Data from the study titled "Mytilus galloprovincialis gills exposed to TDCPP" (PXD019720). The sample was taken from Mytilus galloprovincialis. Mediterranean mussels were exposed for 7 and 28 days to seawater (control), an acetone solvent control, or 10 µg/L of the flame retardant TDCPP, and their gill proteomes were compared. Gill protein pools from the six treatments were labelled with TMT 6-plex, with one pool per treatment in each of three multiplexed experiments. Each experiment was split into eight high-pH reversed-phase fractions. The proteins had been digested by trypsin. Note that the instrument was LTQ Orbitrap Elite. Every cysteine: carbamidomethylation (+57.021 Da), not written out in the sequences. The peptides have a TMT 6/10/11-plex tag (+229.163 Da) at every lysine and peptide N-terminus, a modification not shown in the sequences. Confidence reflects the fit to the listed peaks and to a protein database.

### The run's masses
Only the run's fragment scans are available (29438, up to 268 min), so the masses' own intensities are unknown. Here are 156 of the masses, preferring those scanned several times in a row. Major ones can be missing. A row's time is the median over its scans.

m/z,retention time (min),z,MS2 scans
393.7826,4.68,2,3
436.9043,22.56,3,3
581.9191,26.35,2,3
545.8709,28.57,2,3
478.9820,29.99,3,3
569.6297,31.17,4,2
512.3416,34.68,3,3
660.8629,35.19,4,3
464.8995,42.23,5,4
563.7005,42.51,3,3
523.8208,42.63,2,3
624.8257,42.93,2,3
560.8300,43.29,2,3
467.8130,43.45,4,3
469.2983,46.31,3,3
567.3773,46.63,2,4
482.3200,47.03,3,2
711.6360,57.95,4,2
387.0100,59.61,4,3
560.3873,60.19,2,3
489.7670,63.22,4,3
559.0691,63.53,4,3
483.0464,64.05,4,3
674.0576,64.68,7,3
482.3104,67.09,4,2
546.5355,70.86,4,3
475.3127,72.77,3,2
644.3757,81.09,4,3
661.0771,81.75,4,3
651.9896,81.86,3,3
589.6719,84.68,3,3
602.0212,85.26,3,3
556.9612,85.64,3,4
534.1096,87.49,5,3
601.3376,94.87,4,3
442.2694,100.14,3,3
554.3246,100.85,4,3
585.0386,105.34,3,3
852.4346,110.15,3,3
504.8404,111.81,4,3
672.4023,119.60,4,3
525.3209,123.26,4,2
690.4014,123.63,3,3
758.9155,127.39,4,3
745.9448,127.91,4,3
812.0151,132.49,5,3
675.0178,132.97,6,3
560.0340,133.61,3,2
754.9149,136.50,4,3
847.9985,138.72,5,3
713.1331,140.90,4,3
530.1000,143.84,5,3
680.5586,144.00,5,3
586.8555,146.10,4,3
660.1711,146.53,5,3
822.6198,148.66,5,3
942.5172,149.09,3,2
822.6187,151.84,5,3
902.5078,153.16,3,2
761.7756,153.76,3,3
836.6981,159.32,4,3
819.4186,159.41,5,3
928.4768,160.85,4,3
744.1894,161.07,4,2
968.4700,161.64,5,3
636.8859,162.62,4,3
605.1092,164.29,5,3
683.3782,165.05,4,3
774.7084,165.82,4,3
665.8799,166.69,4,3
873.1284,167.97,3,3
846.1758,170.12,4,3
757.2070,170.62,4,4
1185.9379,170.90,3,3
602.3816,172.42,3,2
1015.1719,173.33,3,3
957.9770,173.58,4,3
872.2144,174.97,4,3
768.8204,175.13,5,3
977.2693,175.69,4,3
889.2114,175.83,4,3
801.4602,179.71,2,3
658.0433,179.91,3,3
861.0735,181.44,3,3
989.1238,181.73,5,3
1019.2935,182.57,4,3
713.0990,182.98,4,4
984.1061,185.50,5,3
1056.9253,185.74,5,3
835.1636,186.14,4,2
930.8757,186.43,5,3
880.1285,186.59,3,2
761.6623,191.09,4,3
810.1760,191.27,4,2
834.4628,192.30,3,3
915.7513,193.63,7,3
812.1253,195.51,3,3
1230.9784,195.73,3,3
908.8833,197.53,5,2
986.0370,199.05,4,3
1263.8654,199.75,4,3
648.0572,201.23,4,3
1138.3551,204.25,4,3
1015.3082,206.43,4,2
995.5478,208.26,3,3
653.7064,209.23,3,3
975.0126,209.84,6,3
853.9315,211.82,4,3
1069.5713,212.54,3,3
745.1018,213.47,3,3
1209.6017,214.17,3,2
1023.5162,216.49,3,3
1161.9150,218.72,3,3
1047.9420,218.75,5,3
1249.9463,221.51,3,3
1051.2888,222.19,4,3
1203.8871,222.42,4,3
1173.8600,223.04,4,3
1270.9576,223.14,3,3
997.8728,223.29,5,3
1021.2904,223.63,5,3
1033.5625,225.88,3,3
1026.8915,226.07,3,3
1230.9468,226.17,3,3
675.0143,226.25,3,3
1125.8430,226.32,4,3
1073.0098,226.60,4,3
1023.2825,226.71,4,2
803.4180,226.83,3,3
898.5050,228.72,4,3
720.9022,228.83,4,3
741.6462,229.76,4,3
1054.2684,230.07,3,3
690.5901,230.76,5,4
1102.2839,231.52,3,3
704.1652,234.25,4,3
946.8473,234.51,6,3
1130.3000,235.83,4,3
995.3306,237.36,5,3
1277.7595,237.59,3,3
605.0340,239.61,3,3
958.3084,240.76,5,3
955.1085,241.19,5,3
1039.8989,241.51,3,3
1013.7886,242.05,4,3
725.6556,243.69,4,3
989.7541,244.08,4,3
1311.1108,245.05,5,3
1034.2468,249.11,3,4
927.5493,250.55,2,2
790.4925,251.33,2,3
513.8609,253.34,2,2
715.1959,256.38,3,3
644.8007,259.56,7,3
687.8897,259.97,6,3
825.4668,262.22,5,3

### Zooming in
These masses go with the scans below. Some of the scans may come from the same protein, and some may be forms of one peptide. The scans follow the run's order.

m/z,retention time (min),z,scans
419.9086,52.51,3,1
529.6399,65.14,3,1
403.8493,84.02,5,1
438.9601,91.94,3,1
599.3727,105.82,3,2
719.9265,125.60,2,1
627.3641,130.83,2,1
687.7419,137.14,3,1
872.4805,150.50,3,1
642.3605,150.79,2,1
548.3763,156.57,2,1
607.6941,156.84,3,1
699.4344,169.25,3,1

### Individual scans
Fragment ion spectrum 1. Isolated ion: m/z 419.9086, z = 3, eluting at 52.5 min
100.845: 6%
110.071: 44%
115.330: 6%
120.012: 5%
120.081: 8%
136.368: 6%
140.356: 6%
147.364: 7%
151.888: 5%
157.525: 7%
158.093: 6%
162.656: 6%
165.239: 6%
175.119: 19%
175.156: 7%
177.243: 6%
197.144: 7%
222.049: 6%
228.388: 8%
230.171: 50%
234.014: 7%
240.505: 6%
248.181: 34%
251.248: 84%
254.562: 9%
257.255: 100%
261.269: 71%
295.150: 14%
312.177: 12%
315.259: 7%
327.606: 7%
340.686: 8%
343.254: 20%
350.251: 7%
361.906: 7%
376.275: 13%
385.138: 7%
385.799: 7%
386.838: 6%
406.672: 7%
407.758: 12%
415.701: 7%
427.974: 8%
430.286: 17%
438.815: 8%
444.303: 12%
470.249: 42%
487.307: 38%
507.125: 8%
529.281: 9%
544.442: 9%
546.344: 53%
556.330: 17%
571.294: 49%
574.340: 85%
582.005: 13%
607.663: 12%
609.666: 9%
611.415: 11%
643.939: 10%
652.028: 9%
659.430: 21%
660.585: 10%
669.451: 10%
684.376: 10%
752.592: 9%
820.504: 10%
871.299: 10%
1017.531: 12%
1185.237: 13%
Peak annotations:
- 175.119: y1
- 312.177: y2
- 470.249: y4
- 571.294: y5
- 684.376: y6
- 343.254: b1
- 430.286: b2
- 487.307: b3
- 574.340: b4
- 158.093: y1-17
- 295.150: y2-17
- 556.330: b4-18
- 315.259: a1
- 546.344: a4
- 110.071: H immonium
- 230.171: intact tag
Likeliest peptide: LSGSLTGTHR [almost certain, 99%]
From: Uncharacterized protein (MGAL_10B087800, A0A8B6HRU8)

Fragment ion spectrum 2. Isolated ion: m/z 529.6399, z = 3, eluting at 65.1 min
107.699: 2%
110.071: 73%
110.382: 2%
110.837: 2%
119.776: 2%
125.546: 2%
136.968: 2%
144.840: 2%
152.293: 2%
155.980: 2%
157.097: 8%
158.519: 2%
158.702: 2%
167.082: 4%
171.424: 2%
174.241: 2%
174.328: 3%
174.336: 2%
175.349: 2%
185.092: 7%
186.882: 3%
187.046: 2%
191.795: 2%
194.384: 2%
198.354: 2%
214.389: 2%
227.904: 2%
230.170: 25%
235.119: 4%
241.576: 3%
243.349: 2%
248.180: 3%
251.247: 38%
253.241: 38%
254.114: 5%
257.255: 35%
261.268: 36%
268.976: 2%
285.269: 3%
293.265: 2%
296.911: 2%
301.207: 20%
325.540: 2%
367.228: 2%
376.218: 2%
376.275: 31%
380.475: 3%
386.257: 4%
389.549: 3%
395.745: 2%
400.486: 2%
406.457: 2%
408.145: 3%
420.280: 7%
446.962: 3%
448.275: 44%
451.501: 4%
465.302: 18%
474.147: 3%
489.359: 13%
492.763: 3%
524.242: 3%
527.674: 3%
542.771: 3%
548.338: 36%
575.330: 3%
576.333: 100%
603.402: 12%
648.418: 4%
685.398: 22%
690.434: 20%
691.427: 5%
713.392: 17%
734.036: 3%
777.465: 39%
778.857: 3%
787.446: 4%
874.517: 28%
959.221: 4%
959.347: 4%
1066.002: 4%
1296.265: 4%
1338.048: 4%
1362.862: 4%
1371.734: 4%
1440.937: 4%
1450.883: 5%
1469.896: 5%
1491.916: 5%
Peak annotations:
- 376.275: y1
- 489.359: y2
- 603.402: y3
- 690.434: y4
- 777.465: y5
- 874.517: y6
- 301.207: b1
- 448.275: b2
- 576.333: b3
- 713.392: b4
- 492.763: b7^2
- 420.280: a2
- 548.338: a3
- 685.398: a4
- 157.097: PS-28 internal
- 167.082: PS-18 internal
- 185.092: PS internal
- 235.119: HP internal
- 110.071: H immonium
- 230.170: intact tag
Likeliest peptide: AFQHPSSNIK [almost certain, 99%]
From: Endonuclease/exonuclease/phosphatase domain-containing protein (MGAL_10B017030, A0A8B6C964)

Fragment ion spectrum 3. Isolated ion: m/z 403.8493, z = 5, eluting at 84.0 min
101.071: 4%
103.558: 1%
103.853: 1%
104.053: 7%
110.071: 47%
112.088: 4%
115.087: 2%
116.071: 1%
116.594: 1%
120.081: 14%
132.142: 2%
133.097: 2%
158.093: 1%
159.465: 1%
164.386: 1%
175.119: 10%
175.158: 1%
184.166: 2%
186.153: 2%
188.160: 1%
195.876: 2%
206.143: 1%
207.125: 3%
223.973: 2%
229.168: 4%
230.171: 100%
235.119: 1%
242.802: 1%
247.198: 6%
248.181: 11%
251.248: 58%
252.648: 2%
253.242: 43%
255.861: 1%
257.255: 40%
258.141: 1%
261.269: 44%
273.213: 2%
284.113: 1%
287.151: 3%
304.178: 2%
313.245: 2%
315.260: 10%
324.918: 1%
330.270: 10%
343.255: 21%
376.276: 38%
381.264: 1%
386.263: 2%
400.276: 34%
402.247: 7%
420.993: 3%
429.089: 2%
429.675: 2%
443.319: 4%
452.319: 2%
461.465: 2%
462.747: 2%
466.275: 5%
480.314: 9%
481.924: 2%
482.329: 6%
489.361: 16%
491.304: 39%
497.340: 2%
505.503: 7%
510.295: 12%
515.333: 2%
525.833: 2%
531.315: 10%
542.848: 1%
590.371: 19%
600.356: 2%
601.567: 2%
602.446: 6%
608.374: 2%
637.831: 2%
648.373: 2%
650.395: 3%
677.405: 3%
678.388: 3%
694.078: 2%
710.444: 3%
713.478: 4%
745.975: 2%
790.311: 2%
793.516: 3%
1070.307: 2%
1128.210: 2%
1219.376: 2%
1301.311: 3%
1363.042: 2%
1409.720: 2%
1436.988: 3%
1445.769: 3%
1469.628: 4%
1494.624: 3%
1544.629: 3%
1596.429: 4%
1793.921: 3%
Peak annotations:
- 376.276: y1
- 491.304: y2
- 590.371: y3
- 542.848: y5^2
- 343.255: b1
- 400.276: b2
- 531.315: b3
- 678.388: b4
- 466.275: b6^2
- 315.260: a1
- 650.395: a4
- 104.053: M immonium
- 110.071: H immonium
- 112.088: R-17 immonium
- 120.081: F immonium
- 230.171: intact tag
Likeliest peptide: LGMFRPHKVDK [almost certain, 99%]
From: Acyl-coenzyme A oxidase (MGAL_10B014494, A0A8B6F498)

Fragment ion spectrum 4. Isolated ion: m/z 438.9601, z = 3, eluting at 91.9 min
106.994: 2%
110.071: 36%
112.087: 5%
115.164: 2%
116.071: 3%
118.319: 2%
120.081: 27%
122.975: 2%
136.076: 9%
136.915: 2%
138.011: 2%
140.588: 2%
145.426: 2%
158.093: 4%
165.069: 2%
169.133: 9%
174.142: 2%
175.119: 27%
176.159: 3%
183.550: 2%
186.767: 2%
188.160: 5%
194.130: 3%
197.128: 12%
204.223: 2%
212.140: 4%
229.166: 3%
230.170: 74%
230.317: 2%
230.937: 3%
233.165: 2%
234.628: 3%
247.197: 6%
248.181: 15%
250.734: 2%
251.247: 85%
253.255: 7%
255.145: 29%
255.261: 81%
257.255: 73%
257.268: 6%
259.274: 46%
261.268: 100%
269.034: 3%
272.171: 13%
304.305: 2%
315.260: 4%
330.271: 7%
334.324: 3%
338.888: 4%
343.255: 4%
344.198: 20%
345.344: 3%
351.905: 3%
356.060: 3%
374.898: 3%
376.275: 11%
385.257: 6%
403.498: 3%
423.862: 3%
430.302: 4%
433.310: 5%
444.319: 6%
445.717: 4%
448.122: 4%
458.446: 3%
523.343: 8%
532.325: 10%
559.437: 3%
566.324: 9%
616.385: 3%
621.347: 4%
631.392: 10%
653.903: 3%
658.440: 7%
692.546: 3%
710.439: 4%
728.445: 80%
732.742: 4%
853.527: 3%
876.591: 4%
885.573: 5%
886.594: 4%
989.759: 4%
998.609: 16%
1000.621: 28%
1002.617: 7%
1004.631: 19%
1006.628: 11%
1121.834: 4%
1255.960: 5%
Peak annotations:
- 175.119: y1
- 272.171: y2
- 385.257: y3
- 532.325: y4
- 631.392: y5
- 728.445: y6
- 158.093: y1-17
- 255.145: y2-17
- 559.437: a1
- 112.087: R-17 immonium
- 120.081: F immonium
- 230.170: intact tag
Likeliest peptide: KPVFLPR [almost certain, 99%]
From: Paired amphipathic helix protein Sin3a (MGAL_10B093461, A0A8B6GTB7)

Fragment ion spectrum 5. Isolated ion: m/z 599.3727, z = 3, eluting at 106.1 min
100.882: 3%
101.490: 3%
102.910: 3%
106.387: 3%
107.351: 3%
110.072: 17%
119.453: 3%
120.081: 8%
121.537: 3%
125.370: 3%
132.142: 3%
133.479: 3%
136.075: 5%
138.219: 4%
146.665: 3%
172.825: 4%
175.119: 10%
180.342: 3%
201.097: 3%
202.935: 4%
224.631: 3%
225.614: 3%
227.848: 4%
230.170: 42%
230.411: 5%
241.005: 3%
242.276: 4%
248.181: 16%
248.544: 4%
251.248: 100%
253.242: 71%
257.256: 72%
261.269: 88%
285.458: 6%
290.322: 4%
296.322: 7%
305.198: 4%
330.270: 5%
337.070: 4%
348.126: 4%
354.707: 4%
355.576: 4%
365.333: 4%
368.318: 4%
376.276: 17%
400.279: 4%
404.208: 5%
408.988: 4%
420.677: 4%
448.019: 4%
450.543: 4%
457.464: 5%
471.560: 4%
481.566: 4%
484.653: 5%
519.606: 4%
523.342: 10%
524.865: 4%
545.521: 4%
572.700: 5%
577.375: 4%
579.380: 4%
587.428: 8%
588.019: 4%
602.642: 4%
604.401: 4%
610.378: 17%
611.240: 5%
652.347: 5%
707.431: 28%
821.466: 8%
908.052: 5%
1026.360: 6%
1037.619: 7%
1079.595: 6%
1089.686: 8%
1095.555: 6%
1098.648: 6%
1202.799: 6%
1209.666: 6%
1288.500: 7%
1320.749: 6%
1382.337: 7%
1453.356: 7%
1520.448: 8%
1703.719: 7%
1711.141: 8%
Peak annotations:
- 376.276: y1
- 523.342: y2
- 610.378: y3
- 707.431: y4
- 821.466: y5
- 1209.666: y8
- 587.428: b1
- 1089.686: b5
- 120.081: F immonium
- 230.170: intact tag
Likeliest peptide: KFIQNPSFK [highly likely, 90%]
From: Endonuclease/exonuclease/phosphatase domain-containing protein (MGAL_10B017030, A0A8B6C964)

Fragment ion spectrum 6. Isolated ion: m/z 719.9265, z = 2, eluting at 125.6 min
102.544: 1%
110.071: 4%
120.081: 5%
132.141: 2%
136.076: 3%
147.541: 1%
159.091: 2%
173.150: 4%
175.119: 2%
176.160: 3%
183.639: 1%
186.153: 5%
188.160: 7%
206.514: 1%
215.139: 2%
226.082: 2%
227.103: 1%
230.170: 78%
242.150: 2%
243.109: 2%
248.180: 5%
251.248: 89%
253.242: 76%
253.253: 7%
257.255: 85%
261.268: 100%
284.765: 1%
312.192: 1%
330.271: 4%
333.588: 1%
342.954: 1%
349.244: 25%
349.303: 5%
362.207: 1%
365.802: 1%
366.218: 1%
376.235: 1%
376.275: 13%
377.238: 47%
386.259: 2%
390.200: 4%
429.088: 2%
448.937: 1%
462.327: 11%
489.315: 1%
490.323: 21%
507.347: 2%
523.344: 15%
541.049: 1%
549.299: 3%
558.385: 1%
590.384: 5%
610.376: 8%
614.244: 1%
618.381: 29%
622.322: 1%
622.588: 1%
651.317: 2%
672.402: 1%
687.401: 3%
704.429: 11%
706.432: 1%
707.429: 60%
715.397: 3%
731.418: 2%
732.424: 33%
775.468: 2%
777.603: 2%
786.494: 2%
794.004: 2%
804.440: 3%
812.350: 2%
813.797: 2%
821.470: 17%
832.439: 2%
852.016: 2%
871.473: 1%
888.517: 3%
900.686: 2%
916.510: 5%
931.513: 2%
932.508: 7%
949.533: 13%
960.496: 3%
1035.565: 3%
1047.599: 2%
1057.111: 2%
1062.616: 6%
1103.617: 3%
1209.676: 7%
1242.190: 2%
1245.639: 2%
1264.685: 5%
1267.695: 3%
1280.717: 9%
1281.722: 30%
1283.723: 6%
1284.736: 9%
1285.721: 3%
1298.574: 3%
Compared with scan 5, the neutral mass is about 357.26 Da lighter. The peaks in common include that scan's y1, y2, y3, y4 and y5. Moved by the same mass: scan 5's b5 to 732.424 (b4 here).
Peak annotations:
- 376.275: y1
- 523.344: y2
- 610.376: y3
- 707.429: y4
- 821.470: y5
- 949.533: y6
- 1062.616: y7
- 377.238: b1
- 490.323: b2
- 618.381: b3
- 732.424: b4
- 916.510: b6
- 804.440: y5-17
- 931.513: y6-18
- 932.508: y6-17
- 715.397: b4-17
- 349.244: a1
- 462.327: a2
- 590.384: a3
- 704.429: a4
- 888.517: a6
- 120.081: F immonium
- 230.170: intact tag
Likeliest peptide: FIQNPSFK [almost certain, 99%]
From: Endonuclease/exonuclease/phosphatase domain-containing protein (MGAL_10B017030, A0A8B6C964)

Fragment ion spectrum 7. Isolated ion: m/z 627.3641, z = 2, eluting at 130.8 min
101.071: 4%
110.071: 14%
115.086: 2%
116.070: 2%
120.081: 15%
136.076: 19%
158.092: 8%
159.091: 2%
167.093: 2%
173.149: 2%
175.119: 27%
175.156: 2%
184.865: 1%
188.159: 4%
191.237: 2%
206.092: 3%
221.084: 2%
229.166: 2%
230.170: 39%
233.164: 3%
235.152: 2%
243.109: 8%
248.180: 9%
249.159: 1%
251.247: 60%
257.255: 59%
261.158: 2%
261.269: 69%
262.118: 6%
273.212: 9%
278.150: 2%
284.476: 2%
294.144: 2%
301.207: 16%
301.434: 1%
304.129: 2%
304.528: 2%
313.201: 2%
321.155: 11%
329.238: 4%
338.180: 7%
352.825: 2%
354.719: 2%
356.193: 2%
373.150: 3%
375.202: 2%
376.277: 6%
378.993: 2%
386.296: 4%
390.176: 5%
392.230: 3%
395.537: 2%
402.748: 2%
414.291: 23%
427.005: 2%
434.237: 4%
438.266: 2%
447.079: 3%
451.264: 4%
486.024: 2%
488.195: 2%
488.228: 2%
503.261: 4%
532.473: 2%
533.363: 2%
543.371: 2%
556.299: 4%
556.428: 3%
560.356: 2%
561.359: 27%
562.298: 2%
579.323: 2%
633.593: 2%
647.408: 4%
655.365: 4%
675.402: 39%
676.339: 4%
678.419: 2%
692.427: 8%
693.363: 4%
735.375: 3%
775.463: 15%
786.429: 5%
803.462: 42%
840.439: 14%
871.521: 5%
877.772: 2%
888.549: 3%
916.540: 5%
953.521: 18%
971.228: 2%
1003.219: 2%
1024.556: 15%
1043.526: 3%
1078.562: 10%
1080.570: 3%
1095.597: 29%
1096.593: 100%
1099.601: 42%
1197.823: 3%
Peak annotations:
- 175.119: y1
- 338.180: y2
- 451.264: y3
- 579.323: y4
- 693.363: y5
- 840.439: y6
- 953.521: y7
- 301.207: b1
- 414.291: b2
- 561.359: b3
- 675.402: b4
- 803.462: b5
- 916.540: b6
- 158.092: y1-17
- 321.155: y2-17
- 434.237: y3-17
- 562.298: y4-17
- 676.339: y5-17
- 786.429: b5-17
- 273.212: a1
- 386.296: a2
- 533.363: a3
- 647.408: a4
- 775.463: a5
- 888.549: a6
- 356.193: NQL internal
- 375.202: LFN internal
- 390.176: FNQ internal
- 503.261: LFNQ internal
- 101.071: Q immonium
- 120.081: F immonium
- 136.076: Y immonium
- 230.170: intact tag
Likeliest peptide: ALFNQLYR [almost certain, 99%]
From: Endonuclease/exonuclease/phosphatase domain-containing protein (MGAL_10B017030, A0A8B6C964)

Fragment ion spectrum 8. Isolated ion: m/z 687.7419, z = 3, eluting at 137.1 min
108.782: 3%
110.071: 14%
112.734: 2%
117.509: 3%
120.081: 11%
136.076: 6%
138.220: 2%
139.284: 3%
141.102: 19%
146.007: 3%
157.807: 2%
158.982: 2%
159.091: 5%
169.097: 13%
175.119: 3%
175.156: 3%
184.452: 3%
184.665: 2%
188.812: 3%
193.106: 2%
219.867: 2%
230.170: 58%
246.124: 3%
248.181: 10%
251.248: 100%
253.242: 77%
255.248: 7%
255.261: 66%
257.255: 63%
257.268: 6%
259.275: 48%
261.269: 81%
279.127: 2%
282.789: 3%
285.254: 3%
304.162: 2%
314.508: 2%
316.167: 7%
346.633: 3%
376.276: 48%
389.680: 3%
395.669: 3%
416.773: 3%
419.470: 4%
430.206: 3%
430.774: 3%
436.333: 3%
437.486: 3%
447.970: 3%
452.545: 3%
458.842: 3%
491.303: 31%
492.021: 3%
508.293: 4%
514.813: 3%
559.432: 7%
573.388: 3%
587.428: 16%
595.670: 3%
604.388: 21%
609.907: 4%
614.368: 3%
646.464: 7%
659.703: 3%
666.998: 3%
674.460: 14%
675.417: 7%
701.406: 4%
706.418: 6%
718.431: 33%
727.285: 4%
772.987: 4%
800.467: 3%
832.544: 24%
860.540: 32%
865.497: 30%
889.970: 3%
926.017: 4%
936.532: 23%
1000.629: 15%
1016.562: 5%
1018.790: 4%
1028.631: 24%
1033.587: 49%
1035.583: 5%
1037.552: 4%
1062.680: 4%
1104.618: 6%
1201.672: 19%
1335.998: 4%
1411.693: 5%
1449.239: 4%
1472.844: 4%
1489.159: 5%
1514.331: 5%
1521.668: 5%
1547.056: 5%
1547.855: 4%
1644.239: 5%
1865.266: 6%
Peak annotations:
- 376.276: y1
- 491.303: y2
- 604.388: y3
- 718.431: y4
- 865.497: y5
- 936.532: y6
- 1033.587: y7
- 1104.618: y8
- 1201.672: y9
- 587.428: b1
- 674.460: b2
- 860.540: b3
- 430.774: b3^2
- 1028.631: b5
- 514.813: b5^2
- 701.406: y4-17
- 1016.562: y7-17
- 508.293: y7-18^2
- 559.432: a1
- 646.464: a2
- 832.544: a3
- 1000.629: a5
- 316.167: PAF internal
- 430.206: PAFN internal
- 120.081: F immonium
- 159.091: W immonium
- 230.170: intact tag
Likeliest peptide: KSWPAPAFNLDK [almost certain, 99%]
From: Acyl-coenzyme A oxidase (MGAL_10B014494, A0A8B6F498)

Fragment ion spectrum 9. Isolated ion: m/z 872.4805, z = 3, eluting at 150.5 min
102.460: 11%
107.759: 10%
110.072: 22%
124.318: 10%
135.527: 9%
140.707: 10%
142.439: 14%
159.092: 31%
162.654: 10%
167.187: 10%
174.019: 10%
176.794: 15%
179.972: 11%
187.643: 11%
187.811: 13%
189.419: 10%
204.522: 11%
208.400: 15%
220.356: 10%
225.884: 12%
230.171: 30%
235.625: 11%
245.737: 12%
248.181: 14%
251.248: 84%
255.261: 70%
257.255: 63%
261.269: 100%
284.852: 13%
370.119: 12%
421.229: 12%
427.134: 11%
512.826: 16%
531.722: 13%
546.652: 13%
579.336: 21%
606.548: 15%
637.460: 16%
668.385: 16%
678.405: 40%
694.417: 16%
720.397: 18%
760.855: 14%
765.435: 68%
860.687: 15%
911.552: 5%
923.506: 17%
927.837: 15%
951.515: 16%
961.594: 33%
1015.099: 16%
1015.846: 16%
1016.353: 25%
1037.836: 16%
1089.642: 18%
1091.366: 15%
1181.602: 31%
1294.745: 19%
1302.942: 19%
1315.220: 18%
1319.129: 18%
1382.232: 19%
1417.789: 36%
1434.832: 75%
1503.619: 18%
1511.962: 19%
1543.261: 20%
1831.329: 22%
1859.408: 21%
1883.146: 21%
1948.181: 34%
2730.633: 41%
Peak annotations:
- 961.594: y7
- 1089.642: y8
- 1434.832: y11
- 579.336: b3
- 678.405: b4
- 765.435: b5
- 951.515: b6
- 1181.602: b8
- 1417.789: y11-17
- 159.092: W immonium
- 230.171: intact tag
Likeliest peptide: FTTVSWTEPTFQGASTIKR [highly likely, 90%]
From: Uncharacterized protein (MGAL_10B087800, A0A8B6HRU8)

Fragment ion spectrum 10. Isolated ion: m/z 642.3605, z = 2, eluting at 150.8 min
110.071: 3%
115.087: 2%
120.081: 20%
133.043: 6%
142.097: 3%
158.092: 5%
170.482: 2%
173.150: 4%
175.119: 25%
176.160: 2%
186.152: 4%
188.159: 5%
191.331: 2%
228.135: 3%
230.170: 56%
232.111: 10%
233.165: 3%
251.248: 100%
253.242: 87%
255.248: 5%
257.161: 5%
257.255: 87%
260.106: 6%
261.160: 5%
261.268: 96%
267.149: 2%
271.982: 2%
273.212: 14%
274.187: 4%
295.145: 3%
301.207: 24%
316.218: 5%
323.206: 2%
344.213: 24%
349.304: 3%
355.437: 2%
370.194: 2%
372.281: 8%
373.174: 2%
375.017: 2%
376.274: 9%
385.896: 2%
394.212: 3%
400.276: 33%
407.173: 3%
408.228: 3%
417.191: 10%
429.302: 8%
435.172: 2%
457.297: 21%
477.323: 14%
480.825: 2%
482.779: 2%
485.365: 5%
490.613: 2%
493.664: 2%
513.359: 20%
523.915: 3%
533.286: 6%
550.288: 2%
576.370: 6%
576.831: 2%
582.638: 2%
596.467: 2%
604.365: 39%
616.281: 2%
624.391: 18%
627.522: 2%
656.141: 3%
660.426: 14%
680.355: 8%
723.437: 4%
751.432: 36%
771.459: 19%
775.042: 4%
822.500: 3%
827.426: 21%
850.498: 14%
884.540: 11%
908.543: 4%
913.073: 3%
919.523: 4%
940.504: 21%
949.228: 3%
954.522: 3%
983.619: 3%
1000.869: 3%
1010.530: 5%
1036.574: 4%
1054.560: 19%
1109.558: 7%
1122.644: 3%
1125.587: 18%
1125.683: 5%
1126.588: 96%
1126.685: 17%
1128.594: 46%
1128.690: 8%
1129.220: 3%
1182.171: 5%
Peak annotations:
- 175.119: y1
- 274.187: y2
- 533.286: y4
- 267.149: y4^2
- 680.355: y5
- 827.426: y6
- 940.504: y7
- 344.213: b1
- 457.297: b2
- 604.365: b3
- 751.432: b4
- 850.498: b5
- 1010.530: b6
- 158.092: y1-17
- 257.161: y2-17
- 417.191: y3-17
- 316.218: a1
- 429.302: a2
- 576.370: a3
- 723.437: a4
- 394.212: FFV internal
- 407.173: FVC internal
- 408.228: IFF internal
- 120.081: F immonium
- 133.043: C(cam) immonium
- 230.170: intact tag
Likeliest peptide: NIFFVCVR [almost certain, 99%]
From: Uncharacterized protein (MGAL_10B024340, A0A8B6GD71)

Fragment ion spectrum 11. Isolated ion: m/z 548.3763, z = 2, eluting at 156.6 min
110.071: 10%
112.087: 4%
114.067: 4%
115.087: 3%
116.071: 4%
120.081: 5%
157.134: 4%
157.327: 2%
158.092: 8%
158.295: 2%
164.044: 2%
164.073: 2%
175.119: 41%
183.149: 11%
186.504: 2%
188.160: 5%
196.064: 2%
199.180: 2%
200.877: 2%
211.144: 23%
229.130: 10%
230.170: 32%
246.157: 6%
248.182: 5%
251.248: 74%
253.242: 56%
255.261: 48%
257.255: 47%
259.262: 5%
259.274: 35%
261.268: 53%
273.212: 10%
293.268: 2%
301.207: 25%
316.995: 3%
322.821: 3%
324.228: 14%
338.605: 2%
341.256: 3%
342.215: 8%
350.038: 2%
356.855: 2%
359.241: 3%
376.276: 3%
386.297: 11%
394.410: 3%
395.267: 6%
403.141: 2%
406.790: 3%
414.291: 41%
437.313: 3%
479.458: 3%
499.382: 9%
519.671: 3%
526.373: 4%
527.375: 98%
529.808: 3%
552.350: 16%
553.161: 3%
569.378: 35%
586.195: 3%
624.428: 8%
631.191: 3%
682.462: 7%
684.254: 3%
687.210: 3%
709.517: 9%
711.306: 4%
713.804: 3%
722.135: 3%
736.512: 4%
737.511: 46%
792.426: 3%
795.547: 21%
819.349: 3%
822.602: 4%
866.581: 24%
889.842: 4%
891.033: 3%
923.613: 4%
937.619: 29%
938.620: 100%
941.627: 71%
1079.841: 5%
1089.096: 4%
Peak annotations:
- 175.119: y1
- 246.157: y2
- 359.241: y3
- 569.378: y5
- 682.462: y6
- 795.547: y7
- 301.207: b1
- 414.291: b2
- 527.375: b3
- 624.428: b4
- 737.511: b5
- 158.092: y1-17
- 229.130: y2-17
- 342.215: y3-17
- 552.350: y5-17
- 273.212: a1
- 386.297: a2
- 499.382: a3
- 709.517: a5
- 324.228: LLP internal
- 395.267: PLLA internal
- 437.313: LLPL internal
- 112.087: R-17 immonium
- 230.170: intact tag
Likeliest peptide: ALLPLLAR [almost certain, 99%]
From: Acyl-coenzyme A oxidase (MGAL_10B014494, A0A8B6F498)

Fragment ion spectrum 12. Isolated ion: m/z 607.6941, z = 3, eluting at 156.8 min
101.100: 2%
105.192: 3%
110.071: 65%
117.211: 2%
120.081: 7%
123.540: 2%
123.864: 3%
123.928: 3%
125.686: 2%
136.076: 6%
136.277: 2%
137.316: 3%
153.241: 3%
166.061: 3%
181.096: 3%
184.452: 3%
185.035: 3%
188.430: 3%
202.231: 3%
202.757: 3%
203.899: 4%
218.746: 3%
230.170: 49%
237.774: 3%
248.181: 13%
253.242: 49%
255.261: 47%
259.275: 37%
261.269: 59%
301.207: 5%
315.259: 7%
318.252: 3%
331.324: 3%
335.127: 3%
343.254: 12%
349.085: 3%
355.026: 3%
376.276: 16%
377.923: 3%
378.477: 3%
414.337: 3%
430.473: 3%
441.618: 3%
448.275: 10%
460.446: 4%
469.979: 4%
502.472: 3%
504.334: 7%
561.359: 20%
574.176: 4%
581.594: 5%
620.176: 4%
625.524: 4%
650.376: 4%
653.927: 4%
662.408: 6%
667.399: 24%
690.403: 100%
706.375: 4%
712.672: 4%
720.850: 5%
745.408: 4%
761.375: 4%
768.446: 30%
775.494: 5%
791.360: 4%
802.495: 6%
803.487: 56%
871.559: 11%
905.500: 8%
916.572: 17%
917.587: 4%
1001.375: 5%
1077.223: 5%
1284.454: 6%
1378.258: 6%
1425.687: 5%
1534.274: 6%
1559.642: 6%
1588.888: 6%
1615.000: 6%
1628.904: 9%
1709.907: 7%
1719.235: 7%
Peak annotations:
- 376.276: y1
- 504.334: y2
- 667.399: y3
- 768.446: y4
- 905.500: y5
- 301.207: b1
- 448.275: b2
- 561.359: b3
- 690.403: b4
- 803.487: b5
- 916.572: b6
- 650.376: y3-17
- 662.408: a4
- 775.494: a5
- 110.071: H immonium
- 120.081: F immonium
- 136.076: Y immonium
- 230.170: intact tag
Likeliest peptide: AFLEILHTYQK [almost certain, 99%]
From: Paired amphipathic helix protein Sin3a (MGAL_10B093461, A0A8B6GTB7)

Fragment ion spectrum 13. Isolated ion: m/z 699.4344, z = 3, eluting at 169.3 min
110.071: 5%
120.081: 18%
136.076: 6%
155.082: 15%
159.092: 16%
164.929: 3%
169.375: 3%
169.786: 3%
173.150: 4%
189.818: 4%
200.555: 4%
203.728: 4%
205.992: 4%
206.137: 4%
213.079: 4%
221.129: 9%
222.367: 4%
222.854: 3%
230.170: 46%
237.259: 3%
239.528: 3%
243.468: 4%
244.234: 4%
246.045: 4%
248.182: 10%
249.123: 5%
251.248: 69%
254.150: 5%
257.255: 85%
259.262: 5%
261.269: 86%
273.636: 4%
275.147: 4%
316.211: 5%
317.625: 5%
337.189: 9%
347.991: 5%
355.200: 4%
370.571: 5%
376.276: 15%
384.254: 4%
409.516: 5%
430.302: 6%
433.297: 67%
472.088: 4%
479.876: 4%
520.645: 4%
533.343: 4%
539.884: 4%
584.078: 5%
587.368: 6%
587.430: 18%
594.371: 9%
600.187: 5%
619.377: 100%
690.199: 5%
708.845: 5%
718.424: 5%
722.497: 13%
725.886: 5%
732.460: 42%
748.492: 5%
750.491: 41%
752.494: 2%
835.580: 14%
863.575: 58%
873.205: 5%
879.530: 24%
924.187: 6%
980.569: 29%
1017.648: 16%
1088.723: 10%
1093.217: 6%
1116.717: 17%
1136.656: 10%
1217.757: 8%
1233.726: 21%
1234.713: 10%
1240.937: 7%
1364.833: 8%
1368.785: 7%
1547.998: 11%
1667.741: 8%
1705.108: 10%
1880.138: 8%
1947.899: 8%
Peak annotations:
- 376.276: y1
- 433.297: y2
- 619.377: y3
- 732.460: y4
- 879.530: y5
- 980.569: y6
- 1136.656: y8
- 1233.726: y9
- 587.430: b1
- 750.491: b2
- 863.575: b3
- 1017.648: b5
- 1116.717: b6
- 1217.757: b7
- 1364.833: b8
- 722.497: a2
- 835.580: a3
- 1088.723: a6
- 155.082: PG internal
- 221.129: TF-28 internal
- 249.123: TF internal
- 254.150: PGV internal
- 355.200: PGVT internal
- 120.081: F immonium
- 136.076: Y immonium
- 159.092: W immonium
- 230.170: intact tag
Likeliest peptide: KYIPGVTFLWGK [almost certain, 99%]
From: Uncharacterized protein (MGAL_10B087800, A0A8B6HRU8)

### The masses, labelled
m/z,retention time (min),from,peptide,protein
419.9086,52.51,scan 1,LSGSLTGTHR,Uncharacterized protein (A0A8B6HRU8)
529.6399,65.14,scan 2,AFQHPSSNIK,Endonuclease/exonuclease/phosphatase domain-containing protein (A0A8B6C964)
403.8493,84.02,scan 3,LGMFRPHKVDK,Acyl-coenzyme A oxidase (A0A8B6F498)
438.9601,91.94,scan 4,KPVFLPR,Paired amphipathic helix protein Sin3a (A0A8B6GTB7)
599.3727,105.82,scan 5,KFIQNPSFK,Endonuclease/exonuclease/phosphatase domain-containing protein (A0A8B6C964)
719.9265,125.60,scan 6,FIQNPSFK,Endonuclease/exonuclease/phosphatase domain-containing protein (A0A8B6C964)
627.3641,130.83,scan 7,ALFNQLYR,Endonuclease/exonuclease/phosphatase domain-containing protein (A0A8B6C964)
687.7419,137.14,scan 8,KSWPAPAFNLDK,Acyl-coenzyme A oxidase (A0A8B6F498)
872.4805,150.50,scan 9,FTTVSWTEPTFQGASTIKR,Uncharacterized protein (A0A8B6HRU8)
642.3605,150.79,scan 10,NIFFVCVR,Uncharacterized protein (A0A8B6GD71)
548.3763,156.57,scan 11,ALLPLLAR,Acyl-coenzyme A oxidase (A0A8B6F498)
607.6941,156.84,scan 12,AFLEILHTYQK,Paired amphipathic helix protein Sin3a (A0A8B6GTB7)
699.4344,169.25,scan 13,KYIPGVTFLWGK,Uncharacterized protein (A0A8B6HRU8)

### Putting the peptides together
- Scans 1, 9 and 13: 3 peptides of Uncharacterized protein (MGAL_10B087800, A0A8B6HRU8). These scans cover residues 277-286 and 2693-2723 of its 2948 residues.
- Scans 2, 5, 6 and 7: 4 peptides of Endonuclease/exonuclease/phosphatase domain-containing protein (MGAL_10B017030, A0A8B6C964). These scans cover residues 650-658 and 904-921 of its 994 residues.
- Scans 3, 8 and 11: 3 peptides of Acyl-coenzyme A oxidase (MGAL_10B014494, A0A8B6F498). These scans cover residues 52-63, 379-386 and 480-490 of its 655 residues.
- Scans 4 and 12: 2 peptides of Paired amphipathic helix protein Sin3a (MGAL_10B093461, A0A8B6GTB7). These scans cover residues 288-298 and 1111-1117 of its 1270 residues.